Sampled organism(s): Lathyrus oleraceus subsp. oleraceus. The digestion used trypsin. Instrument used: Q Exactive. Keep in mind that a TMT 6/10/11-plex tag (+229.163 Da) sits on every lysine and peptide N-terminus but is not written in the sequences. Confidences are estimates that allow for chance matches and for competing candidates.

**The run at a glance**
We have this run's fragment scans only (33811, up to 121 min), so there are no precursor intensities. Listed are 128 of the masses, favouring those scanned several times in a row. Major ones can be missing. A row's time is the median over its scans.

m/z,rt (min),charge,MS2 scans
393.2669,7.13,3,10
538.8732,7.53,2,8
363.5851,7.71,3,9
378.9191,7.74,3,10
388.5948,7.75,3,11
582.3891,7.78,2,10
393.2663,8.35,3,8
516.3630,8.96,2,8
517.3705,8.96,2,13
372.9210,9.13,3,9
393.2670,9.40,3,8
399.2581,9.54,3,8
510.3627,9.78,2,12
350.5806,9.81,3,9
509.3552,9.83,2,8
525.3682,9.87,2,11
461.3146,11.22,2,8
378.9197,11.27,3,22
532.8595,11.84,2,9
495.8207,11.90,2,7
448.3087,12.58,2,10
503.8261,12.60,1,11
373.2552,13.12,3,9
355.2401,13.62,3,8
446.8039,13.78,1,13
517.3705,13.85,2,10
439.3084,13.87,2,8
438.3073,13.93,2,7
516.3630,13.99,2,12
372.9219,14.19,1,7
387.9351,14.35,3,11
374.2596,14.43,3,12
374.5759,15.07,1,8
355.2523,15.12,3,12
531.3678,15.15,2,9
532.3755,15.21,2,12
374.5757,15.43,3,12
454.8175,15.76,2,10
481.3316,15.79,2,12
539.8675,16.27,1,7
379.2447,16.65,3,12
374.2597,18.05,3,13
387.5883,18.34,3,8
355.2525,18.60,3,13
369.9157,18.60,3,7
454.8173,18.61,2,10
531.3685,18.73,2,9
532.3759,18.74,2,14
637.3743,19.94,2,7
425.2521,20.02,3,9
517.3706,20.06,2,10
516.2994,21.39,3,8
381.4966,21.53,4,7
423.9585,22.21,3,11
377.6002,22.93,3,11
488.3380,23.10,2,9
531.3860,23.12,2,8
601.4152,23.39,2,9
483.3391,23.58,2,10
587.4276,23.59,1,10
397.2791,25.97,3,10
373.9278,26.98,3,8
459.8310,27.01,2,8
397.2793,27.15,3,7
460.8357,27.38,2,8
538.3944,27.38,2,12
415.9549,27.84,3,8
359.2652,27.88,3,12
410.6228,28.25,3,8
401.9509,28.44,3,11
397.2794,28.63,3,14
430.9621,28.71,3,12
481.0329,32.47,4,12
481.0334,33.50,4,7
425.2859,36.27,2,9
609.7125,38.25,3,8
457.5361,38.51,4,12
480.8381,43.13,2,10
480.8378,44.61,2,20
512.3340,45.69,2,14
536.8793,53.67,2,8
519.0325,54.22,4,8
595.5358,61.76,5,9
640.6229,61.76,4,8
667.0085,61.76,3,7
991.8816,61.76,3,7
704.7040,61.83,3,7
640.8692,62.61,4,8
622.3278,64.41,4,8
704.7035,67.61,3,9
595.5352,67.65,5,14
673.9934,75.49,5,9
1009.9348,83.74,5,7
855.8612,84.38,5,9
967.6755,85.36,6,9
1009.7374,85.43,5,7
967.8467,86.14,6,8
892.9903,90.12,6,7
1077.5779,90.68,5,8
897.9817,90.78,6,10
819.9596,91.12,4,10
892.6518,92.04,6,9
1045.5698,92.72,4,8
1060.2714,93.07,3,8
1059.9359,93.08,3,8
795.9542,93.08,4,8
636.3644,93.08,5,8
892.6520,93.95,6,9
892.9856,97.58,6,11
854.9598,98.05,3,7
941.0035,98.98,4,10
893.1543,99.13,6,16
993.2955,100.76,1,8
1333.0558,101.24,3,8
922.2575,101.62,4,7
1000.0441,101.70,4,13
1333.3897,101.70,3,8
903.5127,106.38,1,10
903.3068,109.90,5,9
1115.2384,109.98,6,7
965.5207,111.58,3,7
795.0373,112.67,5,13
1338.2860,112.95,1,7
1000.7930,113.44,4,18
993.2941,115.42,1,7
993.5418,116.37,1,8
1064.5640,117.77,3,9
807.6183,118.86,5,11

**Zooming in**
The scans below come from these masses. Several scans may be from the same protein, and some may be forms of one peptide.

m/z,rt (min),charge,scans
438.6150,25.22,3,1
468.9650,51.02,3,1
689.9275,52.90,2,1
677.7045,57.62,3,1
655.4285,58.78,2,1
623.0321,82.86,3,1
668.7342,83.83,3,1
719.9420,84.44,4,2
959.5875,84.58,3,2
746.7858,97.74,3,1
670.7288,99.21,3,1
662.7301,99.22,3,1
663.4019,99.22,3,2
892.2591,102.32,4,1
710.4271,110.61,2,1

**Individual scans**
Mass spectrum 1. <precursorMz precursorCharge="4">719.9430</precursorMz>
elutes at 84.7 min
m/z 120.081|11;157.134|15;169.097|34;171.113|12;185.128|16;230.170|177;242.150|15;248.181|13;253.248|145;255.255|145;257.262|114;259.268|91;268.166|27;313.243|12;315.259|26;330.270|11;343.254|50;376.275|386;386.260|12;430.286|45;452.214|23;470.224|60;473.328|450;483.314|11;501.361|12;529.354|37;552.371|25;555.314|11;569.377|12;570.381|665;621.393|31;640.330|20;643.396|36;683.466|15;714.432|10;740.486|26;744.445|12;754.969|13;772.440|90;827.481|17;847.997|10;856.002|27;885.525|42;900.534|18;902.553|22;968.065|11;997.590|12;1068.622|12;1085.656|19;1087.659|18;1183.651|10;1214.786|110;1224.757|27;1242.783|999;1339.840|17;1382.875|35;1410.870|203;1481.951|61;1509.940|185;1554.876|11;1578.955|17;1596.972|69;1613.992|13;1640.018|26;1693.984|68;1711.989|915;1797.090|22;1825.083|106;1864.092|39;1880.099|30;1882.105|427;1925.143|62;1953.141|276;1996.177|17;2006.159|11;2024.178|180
First choice: LSVNELKPAVSDIGAALGLPPK (near certain, 99%)
Protein: EF-hand domain-containing protein (KIW84_074077, A0A9D4VT33)
Assigned peaks: {"157.134": "int. AL-CO", "169.097": "int. PA", "171.113": "int. AV", "185.128": "int. AL", "230.170": "intact tag", "242.150": "int. IGA", "268.166": "int. PAV", "315.259": "a1+", "343.254": "b1+", "376.275": "y1+", "430.286": "b2+", "470.224": "int. PAVSD", "473.328": "y2+", "501.361": "a3+", "529.354": "b3+", "552.371": "y3-H2O+", "570.381": "y3+", "643.396": "b4+", "683.466": "y4+", "714.432": "int. NELK", "740.486": "y5+", "744.445": "a5+", "772.440": "b5+", "847.997": "b12-NH3++", "885.525": "b6+", "968.065": "b15-H2O++", "1214.786": "a7+", "1242.783": "b7+", "1339.840": "b8+", "1382.875": "a9+", "1410.870": "b9+", "1481.951": "a10+", "1509.940": "b10+", "1578.955": "b11-H2O+", "1596.972": "b11+", "1693.984": "b12-H2O+", "1711.989": "b12+", "1797.090": "a13+", "1825.083": "b13+", "1864.092": "b14-H2O+", "1882.105": "b14+", "1925.143": "a15+", "1953.141": "b15+", "1996.177": "a16+", "2006.159": "b16-H2O+", "2024.178": "b16+"}

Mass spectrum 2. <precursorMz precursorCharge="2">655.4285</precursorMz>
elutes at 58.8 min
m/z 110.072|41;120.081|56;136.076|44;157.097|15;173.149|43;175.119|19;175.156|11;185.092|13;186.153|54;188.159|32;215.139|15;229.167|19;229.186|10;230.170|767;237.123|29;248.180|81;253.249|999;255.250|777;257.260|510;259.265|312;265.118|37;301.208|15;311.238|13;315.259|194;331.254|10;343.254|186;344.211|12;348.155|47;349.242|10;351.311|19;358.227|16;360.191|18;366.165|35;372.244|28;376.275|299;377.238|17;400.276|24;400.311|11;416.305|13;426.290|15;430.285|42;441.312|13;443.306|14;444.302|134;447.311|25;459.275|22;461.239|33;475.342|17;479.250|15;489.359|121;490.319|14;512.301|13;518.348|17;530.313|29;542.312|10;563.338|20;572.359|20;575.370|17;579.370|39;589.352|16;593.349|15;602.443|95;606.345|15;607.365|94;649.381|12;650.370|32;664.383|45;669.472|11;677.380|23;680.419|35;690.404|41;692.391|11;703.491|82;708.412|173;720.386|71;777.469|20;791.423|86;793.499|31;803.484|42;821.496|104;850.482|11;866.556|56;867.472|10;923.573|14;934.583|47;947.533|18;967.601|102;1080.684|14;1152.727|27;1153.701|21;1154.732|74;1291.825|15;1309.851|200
First choice: ITYTLIK (near certain, 99%)
Protein: V-type proton ATPase catalytic subunit A (KIW84_076861, A0A9D4VYX9)
Assigned peaks: {"136.076": "imm. Y", "230.170": "intact tag", "315.259": "a1+", "343.254": "b1+", "348.155": "int. TYT-H2O", "366.165": "int. TYT", "376.275": "y1+", "416.305": "a2+", "426.290": "b2-H2O+", "444.302": "b2+", "479.250": "int. TYTL", "489.359": "y2+", "579.370": "a3+", "589.352": "b3-H2O+", "602.443": "y3+", "607.365": "b3+", "680.419": "a4+", "690.404": "b4-H2O+", "703.491": "y4+", "708.412": "b4+", "793.499": "a5+", "803.484": "b5-H2O+", "821.496": "b5+", "866.556": "y5+", "934.583": "b6+", "967.601": "y6+", "1309.851": "parent+"}

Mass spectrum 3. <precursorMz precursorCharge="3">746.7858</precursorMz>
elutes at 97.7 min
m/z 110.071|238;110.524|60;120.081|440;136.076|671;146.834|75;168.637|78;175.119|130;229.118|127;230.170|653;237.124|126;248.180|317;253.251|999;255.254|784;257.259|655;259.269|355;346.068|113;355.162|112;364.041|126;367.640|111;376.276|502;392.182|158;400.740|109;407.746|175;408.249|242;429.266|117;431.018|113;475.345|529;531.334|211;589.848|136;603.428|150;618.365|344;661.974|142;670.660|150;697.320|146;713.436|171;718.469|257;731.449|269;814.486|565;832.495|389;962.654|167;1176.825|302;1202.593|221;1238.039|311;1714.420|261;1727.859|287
First choice: STISITYLDAILGSVVK (very likely, 90%)
Protein: DnaJ homologue (P92424)
Assigned peaks: {"136.076": "imm. Y", "230.170": "intact tag", "376.276": "y1+", "392.182": "int. YLD", "475.345": "y2+", "531.334": "b3+", "618.365": "b4+", "713.436": "b5-H2O+", "718.469": "y5+", "731.449": "b5+", "814.486": "b6-H2O+", "832.495": "b6+"}

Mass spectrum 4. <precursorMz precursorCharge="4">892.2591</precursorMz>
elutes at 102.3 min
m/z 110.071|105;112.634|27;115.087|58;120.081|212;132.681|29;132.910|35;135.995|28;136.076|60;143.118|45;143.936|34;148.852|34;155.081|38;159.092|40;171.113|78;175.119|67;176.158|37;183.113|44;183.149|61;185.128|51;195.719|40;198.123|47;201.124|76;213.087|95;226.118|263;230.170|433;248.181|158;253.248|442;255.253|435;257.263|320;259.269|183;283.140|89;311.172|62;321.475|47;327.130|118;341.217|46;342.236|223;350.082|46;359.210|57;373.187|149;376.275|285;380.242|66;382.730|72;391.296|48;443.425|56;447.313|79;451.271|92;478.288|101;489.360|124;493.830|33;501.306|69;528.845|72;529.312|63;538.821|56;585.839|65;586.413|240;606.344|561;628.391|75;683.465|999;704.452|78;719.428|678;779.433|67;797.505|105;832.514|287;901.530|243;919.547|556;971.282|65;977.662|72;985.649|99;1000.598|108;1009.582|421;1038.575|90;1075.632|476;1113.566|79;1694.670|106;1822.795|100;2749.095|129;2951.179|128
First choice: FTQILSVGIGGSALGPQFVAEALAPDNPPLK (very likely, 90%)
Protein: Glucose-6-phosphate isomerase (KIW84_022096, A0A9D5BAR9)
Assigned peaks: {"120.081": "imm. F", "143.118": "int. GI-CO", "155.081": "int. GP", "171.113": "int. GI", "183.113": "int. LS-H2O", "185.128": "int. AL", "198.123": "int. PQ-CO", "201.124": "int. LS", "213.087": "int. PD", "226.118": "int. PQ", "230.170": "intact tag", "283.140": "int. GPQ", "327.130": "int. PDN", "342.236": "y4++", "373.187": "int. PQF", "376.275": "y1+", "478.288": "b2+", "489.360": "y2+", "586.413": "y3+", "606.344": "b3+", "683.465": "y4+", "719.428": "b4+", "797.505": "y5+", "832.514": "b5+", "901.530": "b6-H2O+", "919.547": "b6+", "1000.598": "b7-H2O+", "1009.582": "y7+", "1075.632": "b8+"}

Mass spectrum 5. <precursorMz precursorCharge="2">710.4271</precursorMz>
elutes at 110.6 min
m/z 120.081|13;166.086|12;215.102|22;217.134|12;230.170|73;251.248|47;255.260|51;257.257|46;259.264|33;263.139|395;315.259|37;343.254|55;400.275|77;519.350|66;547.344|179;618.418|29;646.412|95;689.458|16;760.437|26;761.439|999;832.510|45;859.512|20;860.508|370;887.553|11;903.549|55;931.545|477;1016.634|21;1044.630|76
First choice: LGFVDVALIPF (near certain, 99%)
Protein: Glutathione S-transferase (KIW84_010133, A0A9D4YMK6)
Assigned peaks: {"120.081": "imm. F", "166.086": "y1+", "215.102": "int. VD", "230.170": "intact tag", "263.139": "y2+", "315.259": "a1+", "343.254": "b1+", "400.275": "b2+", "519.350": "a3+", "547.344": "b3+", "618.418": "a4+", "646.412": "b4+", "761.439": "b5+", "832.510": "a6+", "860.508": "b6+", "903.549": "a7+", "931.545": "b7+", "1016.634": "a8+", "1044.630": "b8+"}

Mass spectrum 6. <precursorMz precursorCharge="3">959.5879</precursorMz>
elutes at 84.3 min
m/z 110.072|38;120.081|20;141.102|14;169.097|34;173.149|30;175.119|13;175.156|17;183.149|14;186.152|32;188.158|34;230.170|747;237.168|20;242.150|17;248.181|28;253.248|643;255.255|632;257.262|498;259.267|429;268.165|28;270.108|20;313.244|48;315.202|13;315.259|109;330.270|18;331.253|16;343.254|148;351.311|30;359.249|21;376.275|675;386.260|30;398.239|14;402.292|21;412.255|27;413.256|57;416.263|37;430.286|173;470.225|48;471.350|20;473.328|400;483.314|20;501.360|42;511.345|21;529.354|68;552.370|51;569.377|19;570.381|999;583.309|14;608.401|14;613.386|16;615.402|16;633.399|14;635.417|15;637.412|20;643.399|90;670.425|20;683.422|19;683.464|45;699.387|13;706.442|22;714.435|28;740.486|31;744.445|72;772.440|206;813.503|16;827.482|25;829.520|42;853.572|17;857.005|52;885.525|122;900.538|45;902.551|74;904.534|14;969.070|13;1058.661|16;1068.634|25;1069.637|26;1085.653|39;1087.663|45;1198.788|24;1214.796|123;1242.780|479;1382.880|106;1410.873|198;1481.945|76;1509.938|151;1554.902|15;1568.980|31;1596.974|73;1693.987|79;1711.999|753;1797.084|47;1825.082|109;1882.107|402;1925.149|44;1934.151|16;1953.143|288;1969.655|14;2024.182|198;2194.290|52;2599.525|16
The same neutral mass as scan 1, at another charge and at about the same time. Recurring here: that scan's b14+, b15+, b16+, y1+, y2+, y3+, y4+ and y5+.
First choice: LSVNELKPAVSDIGAALGLPPK (near certain, 99%)
Protein: EF-hand domain-containing protein (KIW84_074077, A0A9D4VT33)
Assigned peaks: {"141.102": "int. PA-CO", "169.097": "int. PA", "230.170": "intact tag", "237.168": "y2++", "242.150": "int. IGA", "268.165": "int. PAV", "315.259": "a1+", "343.254": "b1+", "359.249": "y1-NH3+", "376.275": "y1+", "402.292": "a2+", "430.286": "b2+", "470.225": "int. PAVSD", "471.350": "int. LK", "473.328": "y2+", "501.360": "a3+", "511.345": "b3-H2O+", "529.354": "b3+", "552.370": "y3-H2O+", "570.381": "y3+", "583.309": "int. PAVSDI", "613.386": "b7-NH3++", "615.402": "a4+", "643.399": "b4+", "670.425": "b8++", "683.464": "y4+", "714.435": "int. NELK", "740.486": "y5+", "744.445": "a5+", "772.440": "b5+", "853.572": "y6+", "885.525": "b6+", "904.534": "b13-NH3++", "1242.780": "b7+", "1382.880": "a9+", "1410.873": "b9+", "1481.945": "a10+", "1509.938": "b10+", "1568.980": "a11+", "1596.974": "b11+", "1693.987": "b12-H2O+", "1711.999": "b12+", "1797.084": "a13+", "1825.082": "b13+", "1882.107": "b14+", "1925.149": "a15+", "1953.143": "b15+", "2024.182": "b16+", "2194.290": "b18+"}

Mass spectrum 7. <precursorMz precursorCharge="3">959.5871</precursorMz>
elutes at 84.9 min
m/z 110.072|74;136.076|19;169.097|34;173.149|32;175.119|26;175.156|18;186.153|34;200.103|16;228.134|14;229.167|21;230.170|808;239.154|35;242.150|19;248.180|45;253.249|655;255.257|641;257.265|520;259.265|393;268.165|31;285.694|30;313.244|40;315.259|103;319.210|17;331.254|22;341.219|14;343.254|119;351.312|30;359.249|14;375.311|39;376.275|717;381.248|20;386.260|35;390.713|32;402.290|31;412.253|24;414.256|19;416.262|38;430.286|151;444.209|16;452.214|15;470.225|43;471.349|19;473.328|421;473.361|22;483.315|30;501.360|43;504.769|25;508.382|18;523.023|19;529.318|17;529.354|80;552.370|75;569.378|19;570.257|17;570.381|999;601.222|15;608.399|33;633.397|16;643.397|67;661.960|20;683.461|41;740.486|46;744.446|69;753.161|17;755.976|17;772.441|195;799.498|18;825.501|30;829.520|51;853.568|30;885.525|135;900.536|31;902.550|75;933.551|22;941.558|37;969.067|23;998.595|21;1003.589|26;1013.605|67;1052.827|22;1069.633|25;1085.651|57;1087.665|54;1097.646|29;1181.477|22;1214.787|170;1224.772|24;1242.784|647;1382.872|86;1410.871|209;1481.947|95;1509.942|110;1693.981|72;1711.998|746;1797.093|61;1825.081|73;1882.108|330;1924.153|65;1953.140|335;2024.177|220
The same precursor as scan 6. Recurring here: scan 6's b15+, b16+, y1+, y2+, y3+, y4+, y5+ and y6+.
First choice: LSVNELKPAVSDIGAALGLPPK (near certain, 99%)
Protein: EF-hand domain-containing protein (KIW84_074077, A0A9D4VT33)
Assigned peaks: {"169.097": "int. PA", "200.103": "int. GAA", "230.170": "intact tag", "242.150": "int. IGA", "268.165": "int. PAV", "285.694": "y3++", "315.259": "a1+", "343.254": "b1+", "359.249": "y1-NH3+", "376.275": "y1+", "381.248": "int. LGLP", "402.290": "a2+", "430.286": "b2+", "470.225": "int. PAVSD", "471.349": "int. LK", "473.328": "y2+", "501.360": "a3+", "529.354": "b3+", "552.370": "y3-H2O+", "570.381": "y3+", "643.397": "b4+", "683.461": "y4+", "740.486": "y5+", "744.446": "a5+", "772.441": "b5+", "853.568": "y6+", "885.525": "b6+", "941.558": "b14++", "1003.589": "b16-H2O++", "1097.646": "b18++", "1214.787": "a7+", "1224.772": "b7-H2O+", "1242.784": "b7+", "1382.872": "a9+", "1410.871": "b9+", "1481.947": "a10+", "1509.942": "b10+", "1693.981": "b12-H2O+", "1711.998": "b12+", "1797.093": "a13+", "1825.081": "b13+", "1882.108": "b14+", "1953.140": "b15+", "2024.177": "b16+"}

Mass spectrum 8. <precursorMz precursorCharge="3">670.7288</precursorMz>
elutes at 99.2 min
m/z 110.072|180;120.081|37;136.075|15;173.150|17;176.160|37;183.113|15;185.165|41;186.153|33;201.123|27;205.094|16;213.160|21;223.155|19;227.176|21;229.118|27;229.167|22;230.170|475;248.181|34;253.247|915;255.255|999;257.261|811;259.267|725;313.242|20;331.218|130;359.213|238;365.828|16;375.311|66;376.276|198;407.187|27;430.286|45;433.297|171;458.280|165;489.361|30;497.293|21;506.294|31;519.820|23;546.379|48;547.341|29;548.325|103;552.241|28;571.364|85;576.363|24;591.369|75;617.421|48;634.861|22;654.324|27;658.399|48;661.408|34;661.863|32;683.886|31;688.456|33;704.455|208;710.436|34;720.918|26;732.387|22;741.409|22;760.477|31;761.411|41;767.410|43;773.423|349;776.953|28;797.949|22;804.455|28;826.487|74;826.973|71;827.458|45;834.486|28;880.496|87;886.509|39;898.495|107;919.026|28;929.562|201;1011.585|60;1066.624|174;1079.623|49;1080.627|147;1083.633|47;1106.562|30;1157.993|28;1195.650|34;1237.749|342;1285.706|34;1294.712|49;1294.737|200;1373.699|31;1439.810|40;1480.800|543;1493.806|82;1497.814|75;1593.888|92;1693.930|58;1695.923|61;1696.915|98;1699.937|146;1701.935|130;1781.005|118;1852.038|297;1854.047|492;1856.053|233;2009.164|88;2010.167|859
First choice: no peptide assigned

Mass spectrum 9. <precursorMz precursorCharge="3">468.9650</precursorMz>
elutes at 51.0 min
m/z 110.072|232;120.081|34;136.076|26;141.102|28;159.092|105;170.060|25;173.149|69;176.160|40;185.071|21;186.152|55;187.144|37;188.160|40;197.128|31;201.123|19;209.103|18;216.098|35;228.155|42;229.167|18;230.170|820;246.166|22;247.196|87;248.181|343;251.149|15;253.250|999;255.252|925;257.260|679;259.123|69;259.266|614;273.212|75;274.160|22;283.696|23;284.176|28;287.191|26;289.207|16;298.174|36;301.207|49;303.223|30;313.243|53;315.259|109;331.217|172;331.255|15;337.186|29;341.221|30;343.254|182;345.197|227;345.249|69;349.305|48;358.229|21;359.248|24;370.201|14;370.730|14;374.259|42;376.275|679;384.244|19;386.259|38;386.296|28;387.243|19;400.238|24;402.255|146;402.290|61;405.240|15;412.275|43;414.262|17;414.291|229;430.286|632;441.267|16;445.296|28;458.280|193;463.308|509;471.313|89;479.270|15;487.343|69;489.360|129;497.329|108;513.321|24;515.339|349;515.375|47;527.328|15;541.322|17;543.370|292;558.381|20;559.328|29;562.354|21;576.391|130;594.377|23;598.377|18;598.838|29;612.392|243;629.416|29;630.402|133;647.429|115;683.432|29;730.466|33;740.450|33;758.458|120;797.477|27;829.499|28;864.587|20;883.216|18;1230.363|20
First choice: TVISQALSK (near certain, 99%)
Protein: V-type proton ATPase catalytic subunit A (KIW84_076861, A0A9D4VYX9)
Assigned peaks: {"230.170": "intact tag", "303.223": "a1+", "331.217": "b1+", "359.248": "y1-NH3+", "376.275": "y1+", "402.290": "a2+", "412.275": "b2-H2O+", "430.286": "b2+", "445.296": "y2-H2O+", "463.308": "y2+", "515.375": "a3+", "543.370": "b3+", "558.381": "y3-H2O+", "576.391": "y3+", "612.392": "b4-H2O+", "629.416": "y4-H2O+", "630.402": "b4+", "647.429": "y4+", "730.466": "a5+", "740.450": "b5-H2O+", "758.458": "b5+", "829.499": "b6+"}

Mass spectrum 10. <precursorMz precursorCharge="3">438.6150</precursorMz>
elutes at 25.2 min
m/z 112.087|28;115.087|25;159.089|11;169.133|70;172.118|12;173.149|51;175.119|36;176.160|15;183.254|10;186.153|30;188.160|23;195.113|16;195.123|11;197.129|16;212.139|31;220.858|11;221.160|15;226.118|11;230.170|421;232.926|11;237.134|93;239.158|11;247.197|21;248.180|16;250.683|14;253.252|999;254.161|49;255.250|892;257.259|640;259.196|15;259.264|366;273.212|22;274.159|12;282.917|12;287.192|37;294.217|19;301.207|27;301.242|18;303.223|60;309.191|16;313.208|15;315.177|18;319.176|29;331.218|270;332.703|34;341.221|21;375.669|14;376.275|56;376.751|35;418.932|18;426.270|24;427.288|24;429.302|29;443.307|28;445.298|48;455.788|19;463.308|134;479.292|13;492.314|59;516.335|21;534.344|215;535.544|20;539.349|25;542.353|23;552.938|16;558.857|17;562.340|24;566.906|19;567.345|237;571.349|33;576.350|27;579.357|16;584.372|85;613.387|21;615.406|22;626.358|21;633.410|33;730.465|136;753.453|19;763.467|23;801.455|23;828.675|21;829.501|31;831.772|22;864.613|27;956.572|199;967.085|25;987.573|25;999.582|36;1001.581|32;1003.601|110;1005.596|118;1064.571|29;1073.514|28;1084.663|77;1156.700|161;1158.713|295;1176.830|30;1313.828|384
First choice: TPRPVASK (near certain, 99%)
Protein: V-type proton ATPase catalytic subunit A (KIW84_076861, A0A9D4VYX9)
Assigned peaks: {"112.087": "imm. R-NH3", "230.170": "intact tag", "303.223": "a1+", "331.218": "b1+", "332.703": "b4-NH3++", "376.275": "y1+", "426.270": "b6++", "445.298": "y2-H2O+", "463.308": "y2+", "492.314": "y7++", "516.335": "y3-H2O+", "534.344": "y3+", "567.345": "b3-NH3+", "584.372": "b3+", "615.406": "y4-H2O+", "633.410": "y4+", "730.465": "y5+", "763.467": "b5-NH3+", "1313.828": "parent+"}

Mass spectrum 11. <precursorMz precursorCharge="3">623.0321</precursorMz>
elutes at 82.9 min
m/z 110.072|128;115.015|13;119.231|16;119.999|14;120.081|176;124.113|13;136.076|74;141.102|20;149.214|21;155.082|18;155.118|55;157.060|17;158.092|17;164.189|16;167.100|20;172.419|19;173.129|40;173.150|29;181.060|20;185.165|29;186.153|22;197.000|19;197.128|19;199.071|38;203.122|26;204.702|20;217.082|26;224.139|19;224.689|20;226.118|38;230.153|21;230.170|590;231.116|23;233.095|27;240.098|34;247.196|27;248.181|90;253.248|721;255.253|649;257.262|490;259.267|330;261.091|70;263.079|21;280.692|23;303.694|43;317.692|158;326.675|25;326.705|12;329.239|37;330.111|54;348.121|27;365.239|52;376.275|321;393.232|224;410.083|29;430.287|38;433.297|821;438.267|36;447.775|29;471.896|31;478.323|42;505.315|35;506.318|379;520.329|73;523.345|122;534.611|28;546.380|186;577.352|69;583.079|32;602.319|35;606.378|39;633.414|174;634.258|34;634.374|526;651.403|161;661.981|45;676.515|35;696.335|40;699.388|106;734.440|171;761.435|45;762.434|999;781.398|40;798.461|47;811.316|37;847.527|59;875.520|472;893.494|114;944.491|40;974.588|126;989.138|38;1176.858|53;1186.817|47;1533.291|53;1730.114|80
First choice: YLQQLVMESLGK (near certain, 99%)
Protein: Glucose-6-phosphate isomerase (KIW84_022096, A0A9D5BAR9)
Assigned peaks: {"136.076": "imm. Y", "199.071": "int. ES-H2O", "203.122": "int. VM-CO", "217.082": "int. ES", "230.170": "intact tag", "231.116": "int. VM", "233.095": "int. ME-CO", "261.091": "int. ME", "330.111": "int. MES-H2O", "348.121": "int. MES", "365.239": "a1+", "376.275": "y1+", "393.232": "b1+", "433.297": "y2+", "478.323": "a2+", "506.318": "b2+", "546.380": "y3+", "606.378": "a3+", "633.414": "y4+", "634.374": "b3+", "734.440": "a4+", "762.434": "b4+", "847.527": "a5+", "875.520": "b5+", "893.494": "y6+", "974.588": "b6+"}

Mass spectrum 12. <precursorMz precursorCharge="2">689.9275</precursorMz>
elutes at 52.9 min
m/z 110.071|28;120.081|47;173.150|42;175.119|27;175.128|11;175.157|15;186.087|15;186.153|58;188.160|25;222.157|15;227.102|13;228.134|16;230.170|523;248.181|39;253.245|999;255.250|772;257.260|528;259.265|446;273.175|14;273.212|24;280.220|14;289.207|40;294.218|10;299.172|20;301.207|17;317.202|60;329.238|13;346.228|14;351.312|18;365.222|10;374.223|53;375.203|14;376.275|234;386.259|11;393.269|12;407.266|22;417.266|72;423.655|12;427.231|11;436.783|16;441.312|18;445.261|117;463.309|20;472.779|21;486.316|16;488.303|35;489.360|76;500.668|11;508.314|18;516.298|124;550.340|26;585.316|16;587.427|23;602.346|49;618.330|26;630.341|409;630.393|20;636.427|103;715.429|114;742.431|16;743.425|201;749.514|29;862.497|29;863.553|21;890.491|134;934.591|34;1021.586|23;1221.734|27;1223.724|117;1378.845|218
First choice: SGAANIFIK (near certain, 99%)
Protein: Polyadenylate-binding protein (KIW84_051447, A0A9D4WMI5)
Assigned peaks: {"120.081": "imm. F", "230.170": "intact tag", "289.207": "a1+", "299.172": "int. ANI", "317.202": "b1+", "346.228": "a2+", "374.223": "b2+", "375.203": "int. NIF", "376.275": "y1+", "417.266": "a3+", "445.261": "b3+", "488.303": "a4+", "489.360": "y2+", "516.298": "b4+", "602.346": "a5+", "630.341": "b5+", "636.427": "y3+", "715.429": "a6+", "743.425": "b6+", "749.514": "y4+", "862.497": "a7+", "863.553": "y5+", "890.491": "b7+", "934.591": "y6+", "1378.845": "parent+"}

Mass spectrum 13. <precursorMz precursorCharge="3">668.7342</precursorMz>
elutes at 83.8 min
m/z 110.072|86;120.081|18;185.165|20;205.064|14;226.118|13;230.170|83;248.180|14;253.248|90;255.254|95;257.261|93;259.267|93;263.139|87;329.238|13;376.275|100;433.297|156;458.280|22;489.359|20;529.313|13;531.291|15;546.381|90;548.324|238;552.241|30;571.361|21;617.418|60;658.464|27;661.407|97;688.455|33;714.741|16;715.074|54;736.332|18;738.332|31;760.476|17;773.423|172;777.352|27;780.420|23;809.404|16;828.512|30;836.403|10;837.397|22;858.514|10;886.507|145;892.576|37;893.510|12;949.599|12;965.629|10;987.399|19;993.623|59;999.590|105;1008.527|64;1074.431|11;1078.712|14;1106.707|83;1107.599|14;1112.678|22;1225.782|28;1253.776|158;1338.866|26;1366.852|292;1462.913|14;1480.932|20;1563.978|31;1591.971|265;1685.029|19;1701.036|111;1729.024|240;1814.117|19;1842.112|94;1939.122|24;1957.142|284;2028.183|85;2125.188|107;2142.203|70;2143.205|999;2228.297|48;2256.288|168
First choice: EVLSDILLGM[+15.9949]AAGLK (very likely, 90%)
Protein: EF-hand domain-containing protein (KIW84_074077, A0A9D4VT33)
Assigned peaks: {"230.170": "intact tag", "376.275": "y1+", "458.280": "b2+", "489.359": "y2+", "546.381": "y3+", "571.361": "b3+", "617.418": "y4+", "688.455": "y5+", "773.423": "b5+", "828.512": "y7-CH4SO+", "858.514": "a6+", "886.507": "b6+", "999.590": "b7+", "1112.678": "b8+"}

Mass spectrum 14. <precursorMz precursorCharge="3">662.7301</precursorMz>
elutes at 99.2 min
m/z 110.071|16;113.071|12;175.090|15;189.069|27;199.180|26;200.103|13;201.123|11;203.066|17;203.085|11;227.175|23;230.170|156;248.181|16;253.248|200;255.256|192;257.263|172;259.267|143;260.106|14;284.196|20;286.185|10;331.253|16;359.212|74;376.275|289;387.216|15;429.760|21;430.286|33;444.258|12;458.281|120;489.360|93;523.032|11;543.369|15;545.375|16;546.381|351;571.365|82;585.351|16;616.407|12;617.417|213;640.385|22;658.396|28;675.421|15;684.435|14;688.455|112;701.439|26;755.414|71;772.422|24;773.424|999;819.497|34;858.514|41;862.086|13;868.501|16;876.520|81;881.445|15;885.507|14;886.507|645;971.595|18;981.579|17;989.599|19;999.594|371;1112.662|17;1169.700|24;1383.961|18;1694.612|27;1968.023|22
First choice: not identified

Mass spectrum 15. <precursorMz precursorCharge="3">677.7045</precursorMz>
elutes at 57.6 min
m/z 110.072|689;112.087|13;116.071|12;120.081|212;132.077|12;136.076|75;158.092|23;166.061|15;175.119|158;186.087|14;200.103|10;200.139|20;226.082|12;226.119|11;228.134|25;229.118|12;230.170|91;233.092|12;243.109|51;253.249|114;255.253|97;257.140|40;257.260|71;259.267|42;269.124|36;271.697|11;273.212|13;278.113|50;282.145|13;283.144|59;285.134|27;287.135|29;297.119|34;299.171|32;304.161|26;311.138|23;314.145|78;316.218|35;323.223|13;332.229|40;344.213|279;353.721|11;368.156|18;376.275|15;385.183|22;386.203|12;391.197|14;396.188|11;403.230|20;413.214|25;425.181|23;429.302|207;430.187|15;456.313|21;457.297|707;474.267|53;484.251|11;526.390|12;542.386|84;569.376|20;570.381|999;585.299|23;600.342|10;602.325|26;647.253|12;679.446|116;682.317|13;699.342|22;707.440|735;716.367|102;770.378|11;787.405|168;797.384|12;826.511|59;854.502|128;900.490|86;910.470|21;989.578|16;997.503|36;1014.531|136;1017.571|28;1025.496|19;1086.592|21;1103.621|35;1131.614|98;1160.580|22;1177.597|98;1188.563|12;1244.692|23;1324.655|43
First choice: NIIHFYNLANQAVER (near certain, 99%)
Protein: V-type proton ATPase catalytic subunit A (KIW84_076861, A0A9D4VYX9)
Assigned peaks: {"110.072": "imm. H", "112.087": "imm. R-NH3", "120.081": "imm. F", "136.076": "imm. Y", "158.092": "y1-NH3+", "175.119": "y1+", "186.087": "int. AN", "200.103": "int. QA", "200.139": "int. NL-CO", "228.134": "int. NL", "229.118": "int. VE", "230.170": "intact tag", "243.109": "int. NQ", "257.140": "int. HF-CO", "278.113": "int. YN", "283.144": "int. FY-CO", "285.134": "int. HF", "287.135": "y2-NH3+", "299.171": "int. NLA", "304.161": "y2+", "311.138": "int. FY", "314.145": "int. ANQ", "316.218": "a1+", "344.213": "b1+", "385.183": "int. ANQA", "386.203": "y3-NH3+", "391.197": "int. YNL", "403.230": "y3+", "413.214": "int. NLAN", "425.181": "int. FYN", "429.302": "a2+", "457.297": "b2+", "474.267": "y4+", "542.386": "a3+", "570.381": "b3+", "585.299": "y5-NH3+", "602.325": "y5+", "679.446": "a4+", "699.342": "y6-NH3+", "707.440": "b4+", "716.367": "y6+", "770.378": "y7-NH3+", "787.405": "y7+", "826.511": "a5+", "854.502": "b5+", "900.490": "y8+", "989.578": "a6+", "997.503": "y9-NH3+", "1014.531": "y9+", "1017.571": "b6+", "1103.621": "a7+", "1131.614": "b7+", "1177.597": "y10+", "1244.692": "b8+", "1324.655": "y11+"}

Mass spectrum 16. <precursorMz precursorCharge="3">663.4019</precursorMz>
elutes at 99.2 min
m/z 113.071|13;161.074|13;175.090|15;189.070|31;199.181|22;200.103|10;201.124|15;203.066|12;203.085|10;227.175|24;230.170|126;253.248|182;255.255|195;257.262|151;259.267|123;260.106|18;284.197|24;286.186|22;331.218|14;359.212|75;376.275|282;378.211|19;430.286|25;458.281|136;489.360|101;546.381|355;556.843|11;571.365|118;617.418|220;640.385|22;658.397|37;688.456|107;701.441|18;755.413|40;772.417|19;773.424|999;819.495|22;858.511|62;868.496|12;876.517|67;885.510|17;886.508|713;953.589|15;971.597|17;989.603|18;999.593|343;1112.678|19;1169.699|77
Against scan 13, the neutral mass is about 16.00 Da lighter. Recurring here: scan 13's b6+, b7+, b8+, y1+, y2+, y3+, y4+ and y5+.
First choice: EVLSDILLGMAAGLK (near certain, 99%)
Protein: EF-hand domain-containing protein (KIW84_074077, A0A9D4VT33)
Assigned peaks: {"161.074": "int. GM-CO", "175.090": "int. MA-CO", "189.070": "int. GM", "199.181": "int. IL-CO", "200.103": "int. AAG", "201.124": "int. LS", "203.066": "int. SD", "203.085": "int. MA", "227.175": "int. IL", "230.170": "intact tag", "260.106": "int. GMA", "284.197": "int. LLG", "331.218": "a1+", "359.212": "b1+", "376.275": "y1+", "430.286": "a2+", "458.281": "b2+", "489.360": "y2+", "546.381": "y3+", "571.365": "b3+", "617.418": "y4+", "640.385": "b4-H2O+", "658.397": "b4+", "688.456": "y5+", "755.413": "b5-H2O+", "773.424": "b5+", "819.495": "y6+", "858.511": "a6+", "868.496": "b6-H2O+", "876.517": "y7+", "886.508": "b6+", "971.597": "a7+", "989.603": "y8+", "999.593": "b7+", "1112.678": "b8+", "1169.699": "b9+"}

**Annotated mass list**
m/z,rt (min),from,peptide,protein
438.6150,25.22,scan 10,TPRPVASK,V-type proton ATPase catalytic subunit A (A0A9D4VYX9)
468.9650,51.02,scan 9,TVISQALSK,V-type proton ATPase catalytic subunit A (A0A9D4VYX9)
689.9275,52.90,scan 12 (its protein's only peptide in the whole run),SGAANIFIK,Polyadenylate-binding protein (A0A9D4WMI5) (rests on one peptide)
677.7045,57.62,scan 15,NIIHFYNLANQAVER,V-type proton ATPase catalytic subunit A (A0A9D4VYX9)
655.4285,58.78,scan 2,ITYTLIK,V-type proton ATPase catalytic subunit A (A0A9D4VYX9)
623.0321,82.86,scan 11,YLQQLVMESLGK,Glucose-6-phosphate isomerase (A0A9D5BAR9)
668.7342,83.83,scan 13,EVLSDILLGM[+15.9949]AAGLK,EF-hand domain-containing protein (A0A9D4VT33)
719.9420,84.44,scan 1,LSVNELKPAVSDIGAALGLPPK,EF-hand domain-containing protein (A0A9D4VT33)
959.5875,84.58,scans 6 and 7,LSVNELKPAVSDIGAALGLPPK,EF-hand domain-containing protein (A0A9D4VT33)
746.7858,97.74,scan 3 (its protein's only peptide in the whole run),STISITYLDAILGSVVK,DnaJ homologue (P92424) (rests on one peptide)
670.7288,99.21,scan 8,unlabelled,-
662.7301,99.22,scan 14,unlabelled,-
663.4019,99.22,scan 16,EVLSDILLGMAAGLK,EF-hand domain-containing protein (A0A9D4VT33)
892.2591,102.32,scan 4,FTQILSVGIGGSALGPQFVAEALAPDNPPLK,Glucose-6-phosphate isomerase (A0A9D5BAR9)
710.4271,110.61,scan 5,LGFVDVALIPF,Glutathione S-transferase (A0A9D4YMK6)

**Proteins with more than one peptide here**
- Scans 1, 6, 7, 13 and 16: 2 peptides of EF-hand domain-containing protein (KIW84_074077, A0A9D4VT33). These scans cover residues 46-67 and 99-113 of its 369 residues.
- Scans 2, 9, 10 and 15: 4 peptides of V-type proton ATPase catalytic subunit A (KIW84_076861, A0A9D4VYX9). These scans cover residues 215-222, 259-267, 546-560 and 569-575 of its 623 residues.
- Scans 4 and 11: 2 peptides of Glucose-6-phosphate isomerase (KIW84_022096, A0A9D5BAR9). These scans cover residues 187-217 and 388-399 of its 616 residues.